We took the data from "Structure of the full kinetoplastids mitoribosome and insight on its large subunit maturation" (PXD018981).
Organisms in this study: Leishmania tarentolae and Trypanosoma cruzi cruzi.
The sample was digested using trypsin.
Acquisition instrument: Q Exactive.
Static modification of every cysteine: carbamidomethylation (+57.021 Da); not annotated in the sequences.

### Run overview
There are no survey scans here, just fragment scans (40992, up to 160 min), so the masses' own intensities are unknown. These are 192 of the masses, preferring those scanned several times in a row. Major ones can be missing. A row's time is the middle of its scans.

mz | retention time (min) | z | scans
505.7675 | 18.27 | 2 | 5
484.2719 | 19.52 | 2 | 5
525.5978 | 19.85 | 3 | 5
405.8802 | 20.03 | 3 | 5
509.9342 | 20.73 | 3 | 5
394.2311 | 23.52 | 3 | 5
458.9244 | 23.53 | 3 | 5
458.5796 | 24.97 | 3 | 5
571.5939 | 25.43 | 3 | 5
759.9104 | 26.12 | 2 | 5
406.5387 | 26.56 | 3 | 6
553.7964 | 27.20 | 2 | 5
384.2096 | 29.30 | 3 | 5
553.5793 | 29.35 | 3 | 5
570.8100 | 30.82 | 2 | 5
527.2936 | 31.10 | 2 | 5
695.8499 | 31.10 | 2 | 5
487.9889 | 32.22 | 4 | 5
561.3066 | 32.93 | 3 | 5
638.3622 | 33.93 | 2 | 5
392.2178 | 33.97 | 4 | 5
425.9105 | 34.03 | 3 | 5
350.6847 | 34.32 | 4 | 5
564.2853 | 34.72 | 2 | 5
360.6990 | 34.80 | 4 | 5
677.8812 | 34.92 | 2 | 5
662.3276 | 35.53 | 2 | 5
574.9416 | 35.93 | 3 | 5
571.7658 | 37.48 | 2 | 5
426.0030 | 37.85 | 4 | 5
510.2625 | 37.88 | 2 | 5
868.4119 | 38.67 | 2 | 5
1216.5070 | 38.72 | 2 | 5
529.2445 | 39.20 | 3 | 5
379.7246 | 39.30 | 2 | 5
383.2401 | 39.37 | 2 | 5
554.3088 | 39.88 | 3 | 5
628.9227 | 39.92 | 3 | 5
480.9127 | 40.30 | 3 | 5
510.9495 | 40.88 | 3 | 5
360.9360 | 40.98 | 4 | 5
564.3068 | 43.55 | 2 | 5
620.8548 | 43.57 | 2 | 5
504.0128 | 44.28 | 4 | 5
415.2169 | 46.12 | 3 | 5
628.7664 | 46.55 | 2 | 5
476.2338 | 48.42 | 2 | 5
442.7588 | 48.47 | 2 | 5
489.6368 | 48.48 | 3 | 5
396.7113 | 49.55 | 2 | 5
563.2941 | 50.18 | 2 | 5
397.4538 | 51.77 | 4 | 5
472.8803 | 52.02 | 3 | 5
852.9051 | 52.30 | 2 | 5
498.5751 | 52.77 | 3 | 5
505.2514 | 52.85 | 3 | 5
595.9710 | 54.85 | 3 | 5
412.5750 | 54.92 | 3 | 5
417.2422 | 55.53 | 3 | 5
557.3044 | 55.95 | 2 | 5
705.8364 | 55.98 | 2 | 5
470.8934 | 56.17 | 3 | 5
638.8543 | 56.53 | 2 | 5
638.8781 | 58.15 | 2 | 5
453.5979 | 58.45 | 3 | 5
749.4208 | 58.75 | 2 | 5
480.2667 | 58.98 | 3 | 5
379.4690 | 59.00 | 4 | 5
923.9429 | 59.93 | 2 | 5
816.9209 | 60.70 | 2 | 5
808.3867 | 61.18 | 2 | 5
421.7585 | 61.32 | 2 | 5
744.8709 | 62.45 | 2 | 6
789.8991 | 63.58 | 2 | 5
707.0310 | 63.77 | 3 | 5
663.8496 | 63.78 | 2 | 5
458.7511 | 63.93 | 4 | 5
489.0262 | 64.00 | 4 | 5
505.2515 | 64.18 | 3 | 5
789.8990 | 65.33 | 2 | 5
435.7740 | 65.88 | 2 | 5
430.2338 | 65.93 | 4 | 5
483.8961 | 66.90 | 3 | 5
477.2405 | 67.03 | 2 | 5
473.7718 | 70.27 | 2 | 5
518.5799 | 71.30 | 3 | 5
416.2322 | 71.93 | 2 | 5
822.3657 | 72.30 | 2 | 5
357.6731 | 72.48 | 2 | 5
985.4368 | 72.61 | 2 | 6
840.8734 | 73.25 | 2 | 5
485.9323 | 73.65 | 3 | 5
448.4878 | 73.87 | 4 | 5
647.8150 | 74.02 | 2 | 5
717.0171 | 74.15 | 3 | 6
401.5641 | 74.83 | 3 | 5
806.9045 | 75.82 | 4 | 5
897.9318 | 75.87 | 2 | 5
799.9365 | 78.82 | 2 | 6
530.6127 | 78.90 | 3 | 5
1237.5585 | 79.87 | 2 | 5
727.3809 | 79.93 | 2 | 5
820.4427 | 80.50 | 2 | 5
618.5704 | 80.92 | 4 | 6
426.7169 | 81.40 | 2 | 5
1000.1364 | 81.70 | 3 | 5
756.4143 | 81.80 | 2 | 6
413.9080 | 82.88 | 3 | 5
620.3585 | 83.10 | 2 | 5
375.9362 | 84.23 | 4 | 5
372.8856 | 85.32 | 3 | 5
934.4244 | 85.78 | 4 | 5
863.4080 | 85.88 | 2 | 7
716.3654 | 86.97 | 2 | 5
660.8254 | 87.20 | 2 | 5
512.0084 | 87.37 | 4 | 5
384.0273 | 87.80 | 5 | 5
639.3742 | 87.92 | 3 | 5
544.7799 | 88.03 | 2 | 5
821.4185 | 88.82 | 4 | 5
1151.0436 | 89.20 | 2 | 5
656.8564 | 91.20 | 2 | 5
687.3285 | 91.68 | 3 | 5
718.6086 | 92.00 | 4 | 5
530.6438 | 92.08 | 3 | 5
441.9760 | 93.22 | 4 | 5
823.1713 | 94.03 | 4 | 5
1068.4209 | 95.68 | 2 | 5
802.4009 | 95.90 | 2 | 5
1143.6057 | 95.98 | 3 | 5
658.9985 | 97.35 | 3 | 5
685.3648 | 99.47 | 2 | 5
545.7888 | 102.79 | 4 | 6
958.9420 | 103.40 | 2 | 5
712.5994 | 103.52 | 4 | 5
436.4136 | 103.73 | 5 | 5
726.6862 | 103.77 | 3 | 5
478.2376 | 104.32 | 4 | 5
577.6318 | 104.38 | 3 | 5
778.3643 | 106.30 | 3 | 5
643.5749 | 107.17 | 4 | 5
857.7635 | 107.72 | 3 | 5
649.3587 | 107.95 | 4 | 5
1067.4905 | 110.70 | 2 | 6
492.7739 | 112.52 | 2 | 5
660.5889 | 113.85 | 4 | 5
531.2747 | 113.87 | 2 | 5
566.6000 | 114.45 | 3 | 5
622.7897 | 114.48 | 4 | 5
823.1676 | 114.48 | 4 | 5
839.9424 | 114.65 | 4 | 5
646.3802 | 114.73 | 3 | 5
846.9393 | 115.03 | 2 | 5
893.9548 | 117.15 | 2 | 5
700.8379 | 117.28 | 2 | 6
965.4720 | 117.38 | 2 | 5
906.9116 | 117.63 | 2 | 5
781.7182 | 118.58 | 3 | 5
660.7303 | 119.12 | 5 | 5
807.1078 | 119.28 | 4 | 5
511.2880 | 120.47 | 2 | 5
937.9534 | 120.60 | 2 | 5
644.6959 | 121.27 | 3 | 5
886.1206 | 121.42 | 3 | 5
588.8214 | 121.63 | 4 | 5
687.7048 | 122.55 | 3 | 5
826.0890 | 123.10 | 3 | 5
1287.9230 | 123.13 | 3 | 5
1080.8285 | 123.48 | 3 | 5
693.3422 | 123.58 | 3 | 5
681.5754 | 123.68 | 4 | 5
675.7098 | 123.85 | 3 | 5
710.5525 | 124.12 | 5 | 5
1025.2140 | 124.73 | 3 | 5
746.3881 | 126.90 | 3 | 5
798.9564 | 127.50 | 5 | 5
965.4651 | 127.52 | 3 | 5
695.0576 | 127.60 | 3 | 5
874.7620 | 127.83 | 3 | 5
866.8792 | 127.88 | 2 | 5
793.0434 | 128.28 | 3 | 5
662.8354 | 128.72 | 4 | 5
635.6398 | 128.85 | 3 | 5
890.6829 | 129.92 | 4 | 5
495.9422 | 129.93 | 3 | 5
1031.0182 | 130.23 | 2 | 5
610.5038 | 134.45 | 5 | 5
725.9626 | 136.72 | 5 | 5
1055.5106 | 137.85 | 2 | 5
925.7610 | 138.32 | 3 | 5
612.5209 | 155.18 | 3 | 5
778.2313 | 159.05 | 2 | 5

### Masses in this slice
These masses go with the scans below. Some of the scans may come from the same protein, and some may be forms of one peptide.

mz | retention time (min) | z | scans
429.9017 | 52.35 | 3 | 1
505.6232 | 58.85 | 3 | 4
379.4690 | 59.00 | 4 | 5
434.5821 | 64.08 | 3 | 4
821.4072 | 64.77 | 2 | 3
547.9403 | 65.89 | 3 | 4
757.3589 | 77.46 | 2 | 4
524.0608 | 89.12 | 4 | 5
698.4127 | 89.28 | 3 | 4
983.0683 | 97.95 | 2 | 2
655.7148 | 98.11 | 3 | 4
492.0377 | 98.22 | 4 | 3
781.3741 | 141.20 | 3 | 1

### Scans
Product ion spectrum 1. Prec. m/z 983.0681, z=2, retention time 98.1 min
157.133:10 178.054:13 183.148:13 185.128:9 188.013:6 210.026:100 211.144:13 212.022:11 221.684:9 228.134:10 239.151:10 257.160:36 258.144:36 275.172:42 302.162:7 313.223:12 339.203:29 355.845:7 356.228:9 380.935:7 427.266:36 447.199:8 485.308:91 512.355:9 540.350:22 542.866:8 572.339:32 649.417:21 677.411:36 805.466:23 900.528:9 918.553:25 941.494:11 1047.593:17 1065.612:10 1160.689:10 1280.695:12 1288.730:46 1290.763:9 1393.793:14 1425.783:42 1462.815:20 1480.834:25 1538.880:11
ID: ALKNIHGAIFTNLSPIQK 99%
Fragment assignments:
157.133 10 a_2
178.054 13 ?
183.148 13 int. PI-CO
185.128 9 b_2
188.013 6 ?
210.026 100 ?
211.144 13 int. PI
212.022 11 ?
221.684 9 ?
228.134 10 int. NI
239.151 10 ?
257.160 36 y_2-H2O
258.144 36 y_2-NH3
275.172 42 y_2
302.162 7 ?
313.223 12 b_3
339.203 29 int. PIQ
355.845 7 ?
356.228 9 int. LKN
380.935 7 ?
427.266 36 b_4
447.199 8 ?
485.308 91 y_4
512.355 9 a_5
540.350 22 b_5
542.866 8 ?
572.339 32 y_5
649.417 21 a_6
677.411 36 b_6
805.466 23 b_8
900.528 9 y_8
918.553 25 b_9
941.494 11 ?
1047.593 17 y_9
1065.612 10 b_10
1160.689 10 ?
1280.695 12 b_12
1288.730 46 y_12
1290.763 9 ?
1393.793 14 b_13
1425.783 42 y_13
1462.815 20 b_14-H2O
1480.834 25 b_14
1538.880 11 y_14

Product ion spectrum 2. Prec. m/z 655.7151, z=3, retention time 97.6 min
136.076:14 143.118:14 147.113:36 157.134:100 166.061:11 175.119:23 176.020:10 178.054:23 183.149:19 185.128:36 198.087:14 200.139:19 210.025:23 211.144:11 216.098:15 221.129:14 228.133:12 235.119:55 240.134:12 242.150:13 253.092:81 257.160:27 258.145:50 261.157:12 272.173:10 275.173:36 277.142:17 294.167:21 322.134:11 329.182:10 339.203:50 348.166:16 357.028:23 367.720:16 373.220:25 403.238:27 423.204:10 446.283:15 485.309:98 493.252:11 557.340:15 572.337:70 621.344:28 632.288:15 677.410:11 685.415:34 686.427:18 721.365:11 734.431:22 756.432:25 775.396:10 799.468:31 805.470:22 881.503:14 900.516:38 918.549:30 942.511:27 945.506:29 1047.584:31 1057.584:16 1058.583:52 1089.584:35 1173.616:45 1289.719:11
The same neutral mass as scan 1, at another charge. Recurring here: scan 1's b_6, b_8, b_9, y_2, y_4, y_5, y_8 and y_9.
ID: ALKNIHGAIFTNLSPIQK 99%
Fragment assignments:
136.076 14 ?
143.118 14 ?
147.113 36 y_1
157.134 100 a_2
166.061 11 ?
175.119 23 ?
176.020 10 ?
178.054 23 ?
183.149 19 int. PI-CO
185.128 36 b_2
198.087 14 int. TN-H2O
200.139 19 int. NI-CO
210.025 23 ?
211.144 11 int. PI
216.098 15 int. TN
221.129 14 ?
228.133 12 int. NI
235.119 55 ?
240.134 12 ?
242.150 13 int. IQ
253.092 81 ?
257.160 27 y_2-H2O
258.145 50 y_2-NH3
261.157 12 ?
272.173 10 ?
275.173 36 y_2
277.142 17 ?
294.167 21 ?
322.134 11 ?
329.182 10 int. TNL
339.203 50 int. PIQ
348.166 16 ?
357.028 23 ?
367.720 16 b_7++
373.220 25 ?
403.238 27 b_8++
423.204 10 ?
446.283 15 ?
485.309 98 y_4
493.252 11 ?
557.340 15 ?
572.337 70 y_5
621.344 28 ?
632.288 15 ?
677.410 11 b_6
685.415 34 ?
686.427 18 ?
721.365 11 ?
734.431 22 b_7
756.432 25 ?
775.396 10 ?
799.468 31 y_7
805.470 22 b_8
881.503 14 ?
900.516 38 y_8
918.549 30 b_9
942.511 27 ?
945.506 29 ?
1047.584 31 y_9
1057.584 16 ?
1058.583 52 ?
1089.584 35 ?
1173.616 45 ?
1289.719 11 ?
Likely interfering peptide: HRPDGSVNM(+15.99)GDDPHFWAQALPTR, charge 4, m/z 655.81; its peaks: y_1 175.119, b_2 294.167, y_3 373.220, y_5 557.340, y_7 756.432, y_8 942.511, y_9 1089.584

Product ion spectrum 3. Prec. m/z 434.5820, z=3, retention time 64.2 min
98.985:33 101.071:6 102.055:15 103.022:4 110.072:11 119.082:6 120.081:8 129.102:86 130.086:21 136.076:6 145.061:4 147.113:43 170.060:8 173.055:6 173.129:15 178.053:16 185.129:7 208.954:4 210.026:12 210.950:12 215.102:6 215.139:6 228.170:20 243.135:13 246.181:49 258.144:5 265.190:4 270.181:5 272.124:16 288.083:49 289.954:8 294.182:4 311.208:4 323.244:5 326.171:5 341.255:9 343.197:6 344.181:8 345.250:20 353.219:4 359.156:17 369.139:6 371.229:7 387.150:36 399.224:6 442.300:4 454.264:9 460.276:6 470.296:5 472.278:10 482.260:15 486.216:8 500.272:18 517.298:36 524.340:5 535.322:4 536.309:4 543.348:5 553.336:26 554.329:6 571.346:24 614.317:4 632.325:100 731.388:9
ID: VKIETVDGDVVK 99%
Fragment assignments:
98.985 33 ?
101.071 6 ?
102.055 15 E immonium
103.022 4 ?
110.072 11 ?
119.082 6 ?
120.081 8 ?
129.102 86 y_1-H2O
130.086 21 y_1-NH3
136.076 6 ?
145.061 4 int. DG-CO
147.113 43 y_1
170.060 8 ?
173.055 6 int. DG
173.129 15 y_3++
178.053 16 ?
185.129 7 ?
208.954 4 ?
210.026 12 ?
210.950 12 ?
215.102 6 int. VD
215.139 6 int. IE-CO
228.170 20 b_2
243.135 13 int. IE
246.181 49 y_2
258.144 5 ?
265.190 4 ?
270.181 5 ?
272.124 16 int. VDG
288.083 49 int. DGD
289.954 8 ?
294.182 4 ?
311.208 4 ?
323.244 5 b_3-H2O
326.171 5 int. IET-H2O
341.255 9 b_3
343.197 6 ?
344.181 8 int. IET
345.250 20 y_3
353.219 4 int. KIE-H2O
359.156 17 ?
369.139 6 ?
371.229 7 int. KIE
387.150 36 int. VDGD
399.224 6 ?
442.300 4 a_4
454.264 9 ?
460.276 6 y_4
470.296 5 b_4
472.278 10 int. KIET
482.260 15 ?
486.216 8 ?
500.272 18 y_5-NH3
517.298 36 y_5
524.340 5 ?
535.322 4 ?
536.309 4 ?
543.348 5 a_5
553.336 26 b_5-H2O
554.329 6 ?
571.346 24 b_5
614.317 4 y_6-H2O
632.325 100 y_6
731.388 9 y_7

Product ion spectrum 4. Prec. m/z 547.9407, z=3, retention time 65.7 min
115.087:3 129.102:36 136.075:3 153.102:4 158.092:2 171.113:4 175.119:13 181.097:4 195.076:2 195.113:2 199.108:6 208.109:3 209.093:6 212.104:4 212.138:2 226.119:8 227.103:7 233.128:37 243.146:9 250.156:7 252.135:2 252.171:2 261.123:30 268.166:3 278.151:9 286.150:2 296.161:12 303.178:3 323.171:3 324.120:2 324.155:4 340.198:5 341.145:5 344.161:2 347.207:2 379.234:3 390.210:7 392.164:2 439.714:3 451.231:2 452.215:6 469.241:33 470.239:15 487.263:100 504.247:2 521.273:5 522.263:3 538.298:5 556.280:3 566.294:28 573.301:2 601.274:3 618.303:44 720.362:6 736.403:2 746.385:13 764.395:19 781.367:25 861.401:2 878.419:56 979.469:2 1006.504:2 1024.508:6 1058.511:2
ID: KNPEPPTPYMPSQR 99%
Fragment assignments:
115.087 3 ?
129.102 36 ?
136.075 3 Y immonium
153.102 4 ?
158.092 2 y_1-NH3
171.113 4 int. PT-CO
175.119 13 y_1
181.097 4 int. PT-H2O
195.076 2 ?
195.113 2 int. PP
199.108 6 int. PT
208.109 3 ?
209.093 6 int. PE-H2O
212.104 4 int. NP
212.138 2 ?
226.119 8 b_2-NH3
227.103 7 int. PE
233.128 37 int. PY-CO
243.146 9 b_2
250.156 7 ?
252.135 2 ?
252.171 2 ?
261.123 30 int. PY
268.166 3 ?
278.151 9 int. PPT-H2O
286.150 2 y_2-NH3
296.161 12 int. PPT
303.178 3 y_2
323.171 3 b_3-NH3
324.120 2 ?
324.155 4 int. PEP
340.198 5 b_3
341.145 5 int. NPE
344.161 2 ?
347.207 2 ?
379.234 3 ?
390.210 7 y_3
392.164 2 int. PYM
439.714 3 y_7++
451.231 2 b_4-H2O
452.215 6 b_4-NH3
469.241 33 b_4
470.239 15 y_4-NH3
487.263 100 y_4
504.247 2 b_9-NH3++
521.273 5 ?
522.263 3 ?
538.298 5 a_5
556.280 3 int. PPTPY
566.294 28 b_5
573.301 2 ?
601.274 3 y_5-NH3
618.303 44 y_5
720.362 6 ?
736.403 2 a_7
746.385 13 b_7-H2O
764.395 19 b_7
781.367 25 y_6
861.401 2 y_7-NH3
878.419 56 y_7
979.469 2 y_8
1006.504 2 b_9-H2O
1024.508 6 b_9
1058.511 2 y_9-H2O

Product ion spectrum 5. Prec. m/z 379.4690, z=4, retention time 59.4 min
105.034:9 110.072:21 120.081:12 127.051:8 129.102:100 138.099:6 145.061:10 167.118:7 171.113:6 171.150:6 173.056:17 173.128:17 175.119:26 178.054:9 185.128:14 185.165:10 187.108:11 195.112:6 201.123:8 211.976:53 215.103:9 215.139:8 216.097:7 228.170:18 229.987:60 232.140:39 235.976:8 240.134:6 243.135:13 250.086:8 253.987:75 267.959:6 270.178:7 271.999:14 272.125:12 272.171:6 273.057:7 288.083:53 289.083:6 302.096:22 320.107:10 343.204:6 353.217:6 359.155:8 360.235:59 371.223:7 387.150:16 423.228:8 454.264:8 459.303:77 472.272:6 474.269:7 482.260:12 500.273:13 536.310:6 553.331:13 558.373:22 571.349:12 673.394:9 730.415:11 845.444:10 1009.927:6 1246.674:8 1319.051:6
Compared with scan 3, this peptide measures about 213.12 Da heavier. The peaks in common include that scan's b_2 and b_5. Moved by the same mass: that scan's y_1 to 360.235 (y_3 here), y_2 to 459.303 (y_4 here), y_3 to 558.373 (y_5 here), y_4 to 673.394 (y_6 here), y_5 to 730.415 (y_7 here).
ID: VKIETVDGDVVKGR 99%
Fragment assignments:
105.034 9 ?
110.072 21 ?
120.081 12 ?
127.051 8 ?
129.102 100 ?
138.099 6 ?
145.061 10 ?
167.118 7 ?
171.113 6 ?
171.150 6 ?
173.056 17 ?
173.128 17 ?
175.119 26 y_1
178.054 9 ?
185.128 14 ?
185.165 10 ?
187.108 11 ?
195.112 6 ?
201.123 8 ?
211.976 53 ?
215.103 9 ?
215.139 8 ?
216.097 7 ?
228.170 18 b_2
229.987 60 ?
232.140 39 y_2
235.976 8 ?
240.134 6 ?
243.135 13 ?
250.086 8 ?
253.987 75 ?
267.959 6 ?
270.178 7 ?
271.999 14 ?
272.125 12 int. VDG
272.171 6 ?
273.057 7 ?
288.083 53 int. DGD
289.083 6 ?
302.096 22 ?
320.107 10 ?
343.204 6 y_3-NH3
353.217 6 ?
359.155 8 ?
360.235 59 y_3
371.223 7 ?
387.150 16 int. VDGD
423.228 8 y_8++
454.264 8 ?
459.303 77 y_4
472.272 6 int. KIET
474.269 7 ?
482.260 12 ?
500.273 13 ?
536.310 6 ?
553.331 13 b_5-H2O
558.373 22 y_5
571.349 12 b_5
673.394 9 y_6
730.415 11 y_7
845.444 10 y_8
1009.927 6 ?
1246.674 8 ?
1319.051 6 ?

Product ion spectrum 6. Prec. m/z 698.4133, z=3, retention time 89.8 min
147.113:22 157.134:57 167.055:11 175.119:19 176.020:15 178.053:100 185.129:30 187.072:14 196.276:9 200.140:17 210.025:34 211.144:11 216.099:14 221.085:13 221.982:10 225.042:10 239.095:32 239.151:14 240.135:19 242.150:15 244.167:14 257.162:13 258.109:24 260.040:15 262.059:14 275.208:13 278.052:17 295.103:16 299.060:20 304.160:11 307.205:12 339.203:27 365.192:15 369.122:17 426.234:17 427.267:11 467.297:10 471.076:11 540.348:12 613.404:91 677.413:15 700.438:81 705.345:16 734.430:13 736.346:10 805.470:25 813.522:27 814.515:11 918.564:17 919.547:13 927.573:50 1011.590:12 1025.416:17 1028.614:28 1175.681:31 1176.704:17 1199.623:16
Relative to scan 2, this peptide measures about 128.09 Da heavier. Recurring here: that scan's b_2, b_6, b_7, b_8, b_9 and y_1. Shifted by that mass: scan 2's y_4 to 613.404 (y_5 here), y_5 to 700.438 (y_6 here), y_7 to 927.573 (y_8 here), y_8 to 1028.614 (y_9 here), y_9 to 1175.681 (y_10 here).
ID: ALKNIHGAIFTNLSPIQKK 99%
Fragment assignments:
147.113 22 y_1
157.134 57 a_2
167.055 11 ?
175.119 19 ?
176.020 15 ?
178.053 100 ?
185.129 30 b_2
187.072 14 ?
196.276 9 ?
200.140 17 ?
210.025 34 ?
211.144 11 int. PI
216.099 14 int. TN
221.085 13 ?
221.982 10 ?
225.042 10 ?
239.095 32 ?
239.151 14 ?
240.135 19 ?
242.150 15 int. IQ
244.167 14 ?
257.162 13 int. QK
258.109 24 ?
260.040 15 ?
262.059 14 ?
275.208 13 y_2
278.052 17 ?
295.103 16 ?
299.060 20 ?
304.160 11 ?
307.205 12 y_5++
339.203 27 b_6++
365.192 15 int. NIH
369.122 17 ?
426.234 17 int. SPIQ
427.267 11 b_4
467.297 10 int. PIQK
471.076 11 ?
540.348 12 b_5
613.404 91 y_5
677.413 15 b_6
700.438 81 y_6
705.345 16 ?
734.430 13 b_7
736.346 10 ?
805.470 25 b_8
813.522 27 y_7
814.515 11 ?
918.564 17 b_9
919.547 13 ?
927.573 50 y_8
1011.590 12 y_18++
1025.416 17 ?
1028.614 28 y_9
1175.681 31 y_10
1176.704 17 ?
1199.623 16 ?

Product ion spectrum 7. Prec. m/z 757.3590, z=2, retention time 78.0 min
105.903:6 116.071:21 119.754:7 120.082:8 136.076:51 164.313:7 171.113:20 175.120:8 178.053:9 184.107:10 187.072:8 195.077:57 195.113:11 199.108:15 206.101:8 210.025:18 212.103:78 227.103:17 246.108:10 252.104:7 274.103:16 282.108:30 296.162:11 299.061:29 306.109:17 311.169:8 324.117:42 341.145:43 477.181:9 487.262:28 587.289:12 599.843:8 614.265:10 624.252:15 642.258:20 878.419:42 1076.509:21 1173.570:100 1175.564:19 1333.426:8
Relative to scan 4, this peptide measures about 128.10 Da lighter. Shared peaks include scan 4's y_1, y_4 and y_7. Moved by the same mass: scan 4's b_3 to 212.103 (b_2 here), b_4 to 341.145 (b_3 here).
ID: NPEPPTPYMPSQR 99%
Fragment assignments:
105.903 6 ?
116.071 21 ?
119.754 7 ?
120.082 8 ?
136.076 51 Y immonium
164.313 7 ?
171.113 20 int. PT-CO
175.120 8 y_1
178.053 9 ?
184.107 10 a_2
187.072 8 ?
195.077 57 b_2-NH3
195.113 11 int. PP
199.108 15 int. PT
206.101 8 ?
210.025 18 ?
212.103 78 b_2
227.103 17 int. PE
246.108 10 ?
252.104 7 ?
274.103 16 ?
282.108 30 ?
296.162 11 int. PPT
299.061 29 ?
306.109 17 ?
311.169 8 ?
324.117 42 b_3-NH3
341.145 43 b_3
477.181 9 ?
487.262 28 y_4
587.289 12 y_10++
599.843 8 ?
614.265 10 ?
624.252 15 ?
642.258 20 ?
878.419 42 y_7
1076.509 21 y_9
1173.570 100 y_10
1175.564 19 ?
1333.426 8 ?

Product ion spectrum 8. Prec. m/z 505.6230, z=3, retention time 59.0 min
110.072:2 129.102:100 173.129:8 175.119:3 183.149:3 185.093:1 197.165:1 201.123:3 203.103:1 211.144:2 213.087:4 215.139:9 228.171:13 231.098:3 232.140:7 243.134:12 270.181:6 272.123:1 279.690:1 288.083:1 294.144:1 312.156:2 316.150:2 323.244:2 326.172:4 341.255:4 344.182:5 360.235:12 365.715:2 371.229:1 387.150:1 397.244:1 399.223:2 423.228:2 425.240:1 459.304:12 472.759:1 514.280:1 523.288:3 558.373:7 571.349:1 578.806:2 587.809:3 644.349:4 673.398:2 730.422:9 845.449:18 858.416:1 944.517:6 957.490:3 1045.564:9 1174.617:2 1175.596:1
The same neutral mass as scan 5, in a different charge state and at about the same time. The peaks in common include that scan's y_2, y_3, y_4, y_5, y_6, y_7, y_8 and y_8++.
ID: VKIETVDGDVVKGR 99%
Fragment assignments:
110.072 2 ?
129.102 100 ?
173.129 8 int. TV-CO
175.119 3 y_1
183.149 3 ?
185.093 1 ?
197.165 1 ?
201.123 3 int. TV
203.103 1 int. ET-CO
211.144 2 b_2-NH3
213.087 4 int. ET-H2O
215.139 9 int. IE-CO
228.171 13 b_2
231.098 3 int. ET
232.140 7 y_2
243.134 12 int. IE
270.181 6 ?
272.123 1 int. VDG
279.690 1 y_5++
288.083 1 int. DGD
294.144 1 ?
312.156 2 ?
316.150 2 int. TVD
323.244 2 b_3-H2O
326.172 4 int. IET-H2O
341.255 4 b_3
344.182 5 int. IET
360.235 12 y_3
365.715 2 y_7++
371.229 1 int. KIE
387.150 1 int. VDGD
397.244 1 ?
399.223 2 ?
423.228 2 y_8++
425.240 1 ?
459.304 12 y_4
472.759 1 y_9++
514.280 1 y_10-H2O++
523.288 3 y_10++
558.373 7 y_5
571.349 1 b_5
578.806 2 y_11-H2O++
587.809 3 y_11++
644.349 4 y_12++
673.398 2 y_6
730.422 9 y_7
845.449 18 y_8
858.416 1 ?
944.517 6 y_9
957.490 3 b_9
1045.564 9 y_10
1174.617 2 y_11
1175.596 1 ?

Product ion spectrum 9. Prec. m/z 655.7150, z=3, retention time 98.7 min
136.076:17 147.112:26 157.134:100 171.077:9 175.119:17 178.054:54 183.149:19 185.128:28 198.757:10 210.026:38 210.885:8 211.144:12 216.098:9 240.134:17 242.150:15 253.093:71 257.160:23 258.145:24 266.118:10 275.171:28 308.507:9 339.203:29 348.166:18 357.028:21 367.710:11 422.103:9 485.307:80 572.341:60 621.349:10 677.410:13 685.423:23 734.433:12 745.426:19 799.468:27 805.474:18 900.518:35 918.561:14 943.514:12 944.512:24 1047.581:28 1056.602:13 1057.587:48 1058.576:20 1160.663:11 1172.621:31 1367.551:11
Same precursor as scan 2. Recurring here: that scan's b_9, y_1, y_2, y_4, y_5, y_7, y_8 and y_9.
ID: ALKNIHGAIFTNLSPIQK 99%
Fragment assignments:
136.076 17 ?
147.112 26 y_1
157.134 100 a_2
171.077 9 ?
175.119 17 ?
178.054 54 ?
183.149 19 int. PI-CO
185.128 28 b_2
198.757 10 ?
210.026 38 ?
210.885 8 ?
211.144 12 int. PI
216.098 9 int. TN
240.134 17 ?
242.150 15 int. IQ
253.093 71 ?
257.160 23 y_2-H2O
258.145 24 y_2-NH3
266.118 10 ?
275.171 28 y_2
308.507 9 ?
339.203 29 b_6++
348.166 18 ?
357.028 21 ?
367.710 11 ?
422.103 9 ?
485.307 80 y_4
572.341 60 y_5
621.349 10 ?
677.410 13 b_6
685.423 23 y_6
734.433 12 b_7
745.426 19 ?
799.468 27 y_7
805.474 18 b_8
900.518 35 y_8
918.561 14 b_9
943.514 12 ?
944.512 24 ?
1047.581 28 y_9
1056.602 13 ?
1057.587 48 ?
1058.576 20 ?
1160.663 11 y_10
1172.621 31 ?
1367.551 11 ?

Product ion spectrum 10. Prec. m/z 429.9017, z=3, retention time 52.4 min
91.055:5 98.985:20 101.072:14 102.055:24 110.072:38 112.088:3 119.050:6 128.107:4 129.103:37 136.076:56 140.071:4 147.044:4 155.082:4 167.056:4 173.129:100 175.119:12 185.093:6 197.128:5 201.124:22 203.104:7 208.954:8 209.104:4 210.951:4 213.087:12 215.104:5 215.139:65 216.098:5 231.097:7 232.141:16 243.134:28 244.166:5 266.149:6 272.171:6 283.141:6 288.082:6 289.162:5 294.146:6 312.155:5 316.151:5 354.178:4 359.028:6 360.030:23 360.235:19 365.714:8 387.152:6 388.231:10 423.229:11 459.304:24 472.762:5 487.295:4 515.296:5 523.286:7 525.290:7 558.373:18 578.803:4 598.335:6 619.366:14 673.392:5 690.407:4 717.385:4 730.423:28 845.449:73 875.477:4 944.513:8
Against scan 5, the neutral mass is about 227.16 Da lighter. The peaks in common include that scan's y_1, y_2, y_3, y_4, y_5, y_7, y_8 and y_8++.
ID: IETVDGDVVKGR 99%
Fragment assignments:
91.055 5 ?
98.985 20 ?
101.072 14 ?
102.055 24 E immonium
110.072 38 ?
112.088 3 R-NH3 immonium
119.050 6 ?
128.107 4 ?
129.103 37 ?
136.076 56 ?
140.071 4 ?
147.044 4 ?
155.082 4 ?
167.056 4 ?
173.129 100 ?
175.119 12 y_1
185.093 6 ?
197.128 5 ?
201.124 22 ?
203.104 7 ?
208.954 8 ?
209.104 4 ?
210.951 4 ?
213.087 12 ?
215.104 5 ?
215.139 65 a_2
216.098 5 ?
231.097 7 ?
232.141 16 y_2
243.134 28 b_2
244.166 5 ?
266.149 6 ?
272.171 6 ?
283.141 6 ?
288.082 6 int. DGD
289.162 5 ?
294.146 6 ?
312.155 5 ?
316.151 5 int. TVD
354.178 4 ?
359.028 6 ?
360.030 23 ?
360.235 19 y_3
365.714 8 y_7++
387.152 6 int. VDGD
388.231 10 ?
423.229 11 y_8++
459.304 24 y_4
472.762 5 y_9++
487.295 4 ?
515.296 5 ?
523.286 7 y_10++
525.290 7 ?
558.373 18 y_5
578.803 4 y_11-H2O++
598.335 6 ?
619.366 14 ?
673.392 5 ?
690.407 4 ?
717.385 4 ?
730.423 28 y_7
845.449 73 y_8
875.477 4 ?
944.513 8 y_9

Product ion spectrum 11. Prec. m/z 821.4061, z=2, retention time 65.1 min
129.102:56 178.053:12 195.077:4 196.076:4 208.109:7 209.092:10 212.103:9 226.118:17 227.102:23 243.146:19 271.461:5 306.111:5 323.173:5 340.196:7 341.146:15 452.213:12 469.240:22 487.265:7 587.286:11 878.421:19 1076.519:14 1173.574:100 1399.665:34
The same neutral mass as scan 4, at another charge. Shared peaks include scan 4's b_2, b_3, b_4, y_4 and y_7.
ID: KNPEPPTPYMPSQR 90%
Fragment assignments:
129.102 56 ?
178.053 12 ?
195.077 4 ?
196.076 4 ?
208.109 7 ?
209.092 10 int. PE-H2O
212.103 9 int. NP
226.118 17 b_2-NH3
227.102 23 int. PE
243.146 19 b_2
271.461 5 ?
306.111 5 ?
323.173 5 b_3-NH3
340.196 7 b_3
341.146 15 int. NPE
452.213 12 b_4-NH3
469.240 22 b_4
487.265 7 y_4
587.286 11 y_10++
878.421 19 y_7
1076.519 14 y_9
1173.574 100 y_10
1399.665 34 y_12

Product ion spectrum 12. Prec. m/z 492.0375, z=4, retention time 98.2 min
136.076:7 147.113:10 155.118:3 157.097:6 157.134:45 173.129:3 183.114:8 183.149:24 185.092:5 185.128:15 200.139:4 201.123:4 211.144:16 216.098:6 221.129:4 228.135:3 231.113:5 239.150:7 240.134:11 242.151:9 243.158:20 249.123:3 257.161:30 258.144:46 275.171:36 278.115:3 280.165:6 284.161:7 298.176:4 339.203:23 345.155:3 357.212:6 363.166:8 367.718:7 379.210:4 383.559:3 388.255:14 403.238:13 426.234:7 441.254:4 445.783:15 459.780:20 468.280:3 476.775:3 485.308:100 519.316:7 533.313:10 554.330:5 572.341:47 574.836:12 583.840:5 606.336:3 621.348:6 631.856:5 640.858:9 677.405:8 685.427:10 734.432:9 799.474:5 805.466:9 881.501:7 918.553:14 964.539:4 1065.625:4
The same neutral mass as scan 1, at another charge and at about the same time. The peaks in common include scan 1's b_2, b_6, b_8, b_9, b_10, y_2, y_4 and y_5.
ID: ALKNIHGAIFTNLSPIQK 99%
Fragment assignments:
136.076 7 ?
147.113 10 y_1
155.118 3 ?
157.097 6 int. SP-CO
157.134 45 a_2
173.129 3 int. LS-CO
183.114 8 int. LS-H2O
183.149 24 int. PI-CO
185.092 5 int. SP
185.128 15 b_2
200.139 4 int. NI-CO
201.123 4 int. LS
211.144 16 int. PI
216.098 6 int. TN
221.129 4 int. FT-CO
228.135 3 int. NI
231.113 5 int. FT-H2O
239.150 7 ?
240.134 11 ?
242.151 9 int. IQ
243.158 20 y_4++
249.123 3 int. FT
257.161 30 y_2-H2O
258.144 46 y_2-NH3
275.171 36 y_2
278.115 3 ?
280.165 6 int. LSP-H2O
284.161 7 ?
298.176 4 int. LSP
339.203 23 int. PIQ
345.155 3 int. FTN-H2O
357.212 6 ?
363.166 8 int. FTN
367.718 7 b_7++
379.210 4 int. IHGA
383.559 3 ?
388.255 14 y_3
403.238 13 b_8++
426.234 7 int. SPIQ
441.254 4 ?
445.783 15 ?
459.780 20 b_9++
468.280 3 y_4-NH3
476.775 3 ?
485.308 100 y_4
519.316 7 ?
533.313 10 b_10++
554.330 5 y_5-H2O
572.341 47 y_5
574.836 12 b_11-H2O++
583.840 5 b_11++
606.336 3 ?
621.348 6 ?
631.856 5 b_12-H2O++
640.858 9 b_12++
677.405 8 b_6
685.427 10 y_6
734.432 9 b_7
799.474 5 y_7
805.466 9 b_8
881.501 7 ?
918.553 14 b_9
964.539 4 ?
1065.625 4 b_10

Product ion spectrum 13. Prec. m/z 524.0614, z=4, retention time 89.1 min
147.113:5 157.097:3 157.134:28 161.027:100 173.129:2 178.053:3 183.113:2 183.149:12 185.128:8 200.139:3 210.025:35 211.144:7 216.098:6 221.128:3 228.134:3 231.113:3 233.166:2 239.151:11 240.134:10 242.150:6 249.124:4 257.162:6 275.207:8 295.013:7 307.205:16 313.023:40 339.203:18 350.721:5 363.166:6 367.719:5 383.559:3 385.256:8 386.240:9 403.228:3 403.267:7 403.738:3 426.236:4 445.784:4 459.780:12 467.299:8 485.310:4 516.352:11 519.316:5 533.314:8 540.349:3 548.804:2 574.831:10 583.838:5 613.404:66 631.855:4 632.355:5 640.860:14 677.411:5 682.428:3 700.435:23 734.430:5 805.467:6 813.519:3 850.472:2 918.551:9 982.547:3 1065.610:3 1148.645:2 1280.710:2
The same neutral mass as scan 6, at another charge. Recurring here: scan 6's b_8, b_9, y_1, y_2, y_5, y_5++, y_6 and y_7.
ID: ALKNIHGAIFTNLSPIQKK 99%
Fragment assignments:
147.113 5 y_1
157.097 3 ?
157.134 28 a_2
161.027 100 ?
173.129 2 ?
178.053 3 ?
183.113 2 ?
183.149 12 int. PI-CO
185.128 8 b_2
200.139 3 int. NI-CO
210.025 35 ?
211.144 7 int. PI
216.098 6 int. TN
221.128 3 int. FT-CO
228.134 3 int. NI
231.113 3 int. FT-H2O
233.166 2 ?
239.151 11 ?
240.134 10 ?
242.150 6 int. IQ
249.124 4 int. FT
257.162 6 int. QK
275.207 8 y_2
295.013 7 ?
307.205 16 y_5++
313.023 40 ?
339.203 18 int. PIQ
350.721 5 y_6++
363.166 6 int. FTN
367.719 5 b_7++
383.559 3 ?
385.256 8 y_3-H2O
386.240 9 y_3-NH3
403.228 3 ?
403.267 7 y_3
403.738 3 ?
426.236 4 int. SPIQ
445.784 4 ?
459.780 12 b_9++
467.299 8 int. PIQK
485.310 4 ?
516.352 11 y_4
519.316 5 ?
533.314 8 b_10++
540.349 3 b_5
548.804 2 ?
574.831 10 b_11-H2O++
583.838 5 b_11++
613.404 66 y_5
631.855 4 b_12-H2O++
632.355 5 b_12-H2O++ iso1
640.860 14 b_12++
677.411 5 b_6
682.428 3 y_6-H2O
700.435 23 y_6
734.430 5 b_7
805.467 6 b_8
813.519 3 y_7
850.472 2 ?
918.551 9 b_9
982.547 3 ?
1065.610 3 b_10
1148.645 2 ?
1280.710 2 b_12

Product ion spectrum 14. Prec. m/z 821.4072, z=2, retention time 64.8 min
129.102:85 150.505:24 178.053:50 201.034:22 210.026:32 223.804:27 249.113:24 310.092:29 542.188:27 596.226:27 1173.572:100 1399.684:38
ID: KNPEPPTPYMPSQR 60% / another sequence or form 40%
Fragment assignments:
129.102 85 ?
150.505 24 ?
178.053 50 ?
201.034 22 ?
210.026 32 ?
223.804 27 ?
249.113 24 ?
310.092 29 ?
542.188 27 ?
596.226 27 ?
1173.572 100 y_10
1399.684 38 y_12

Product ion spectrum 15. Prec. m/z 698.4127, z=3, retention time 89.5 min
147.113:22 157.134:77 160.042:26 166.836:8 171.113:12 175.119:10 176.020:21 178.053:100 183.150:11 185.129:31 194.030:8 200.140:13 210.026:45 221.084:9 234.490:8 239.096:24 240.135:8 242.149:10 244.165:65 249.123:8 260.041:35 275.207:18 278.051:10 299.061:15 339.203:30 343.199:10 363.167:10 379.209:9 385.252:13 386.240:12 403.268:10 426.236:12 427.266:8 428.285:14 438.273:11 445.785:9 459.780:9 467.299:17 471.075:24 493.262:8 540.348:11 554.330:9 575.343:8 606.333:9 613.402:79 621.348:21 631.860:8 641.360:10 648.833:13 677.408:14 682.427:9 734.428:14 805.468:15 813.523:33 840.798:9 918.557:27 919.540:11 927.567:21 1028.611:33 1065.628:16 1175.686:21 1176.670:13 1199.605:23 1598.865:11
Same neutral mass as scan 13, in a different charge state and at about the same time. The peaks in common include scan 13's b_9, b_9++, b_10, y_1, y_2, y_3, y_5 and y_7.
ID: ALKNIHGAIFTNLSPIQKK 99%
Fragment assignments:
147.113 22 y_1
157.134 77 a_2
160.042 26 ?
166.836 8 ?
171.113 12 ?
175.119 10 ?
176.020 21 ?
178.053 100 ?
183.150 11 ?
185.129 31 b_2
194.030 8 ?
200.140 13 ?
210.026 45 ?
221.084 9 ?
234.490 8 ?
239.096 24 ?
240.135 8 ?
242.149 10 int. IQ
244.165 65 ?
249.123 8 int. FT
260.041 35 ?
275.207 18 y_2
278.051 10 ?
299.061 15 ?
339.203 30 b_6++
343.199 10 ?
363.167 10 int. FTN
379.209 9 int. IHGA
385.252 13 ?
386.240 12 y_3-NH3
403.268 10 y_3
426.236 12 int. SPIQ
427.266 8 b_4
428.285 14 ?
438.273 11 ?
445.785 9 ?
459.780 9 b_9++
467.299 17 int. PIQK
471.075 24 ?
493.262 8 ?
540.348 11 b_5
554.330 9 ?
575.343 8 ?
606.333 9 ?
613.402 79 y_5
621.348 21 ?
631.860 8 b_12-H2O++
641.360 10 ?
648.833 13 ?
677.408 14 b_6
682.427 9 y_6-H2O
734.428 14 b_7
805.468 15 b_8
813.523 33 y_7
840.798 9 ?
918.557 27 b_9
919.540 11 ?
927.567 21 y_8
1028.611 33 y_9
1065.628 16 b_10
1175.686 21 y_10
1176.670 13 ?
1199.605 23 ?
1598.865 11 ?

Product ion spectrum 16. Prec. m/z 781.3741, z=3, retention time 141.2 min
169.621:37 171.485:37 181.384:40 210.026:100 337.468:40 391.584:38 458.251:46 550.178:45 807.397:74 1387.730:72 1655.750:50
ID: DAIEEMEHPAIWLWYPWR 60% / another sequence or form 40%
Fragment assignments:
169.621 37 ?
171.485 37 ?
181.384 40 ?
210.026 100 ?
337.468 40 ?
391.584 38 ?
458.251 46 y_3
550.178 45 ?
807.397 74 y_5
1387.730 72 y_10
1655.750 50 ?

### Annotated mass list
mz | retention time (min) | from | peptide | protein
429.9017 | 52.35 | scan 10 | IETVDGDVVKGR | Uncharacterized protein (A0A640KEI6)
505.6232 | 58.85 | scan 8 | VKIETVDGDVVKGR | Uncharacterized protein (A0A640KEI6)
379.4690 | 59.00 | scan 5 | VKIETVDGDVVKGR | Uncharacterized protein (A0A640KEI6)
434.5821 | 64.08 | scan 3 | VKIETVDGDVVK | Uncharacterized protein (A0A640KEI6)
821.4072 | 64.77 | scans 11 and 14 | KNPEPPTPYMPSQR | Uncharacterized protein (A0A640KEI6)
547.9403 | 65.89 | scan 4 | KNPEPPTPYMPSQR | Uncharacterized protein (A0A640KEI6)
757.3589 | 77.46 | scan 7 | NPEPPTPYMPSQR | Uncharacterized protein (A0A640KEI6)
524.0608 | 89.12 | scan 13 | ALKNIHGAIFTNLSPIQKK | Uncharacterized protein (A0A640KEI6)
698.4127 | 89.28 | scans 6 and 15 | ALKNIHGAIFTNLSPIQKK | Uncharacterized protein (A0A640KEI6)
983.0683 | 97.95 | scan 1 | ALKNIHGAIFTNLSPIQK | Uncharacterized protein (A0A640KEI6)
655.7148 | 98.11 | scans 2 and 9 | ALKNIHGAIFTNLSPIQK | Uncharacterized protein (A0A640KEI6)
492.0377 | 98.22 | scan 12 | ALKNIHGAIFTNLSPIQK | Uncharacterized protein (A0A640KEI6)
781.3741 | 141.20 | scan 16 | DAIEEMEHPAIWLWYPWR (uncertain) | Uncharacterized protein (A0A640KEI6), if the peptide is right

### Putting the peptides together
- Scans 1, 2, 3, 4, 5, 6, 7, 8, 9, 10, 11, 12, 13 and 15: 7 peptides of Uncharacterized protein (LtaPh_2005600, A0A640KEI6). These scans cover residues 37-50 and 81-113 of its 429 residues. Scans 14 and 16 may belong here too.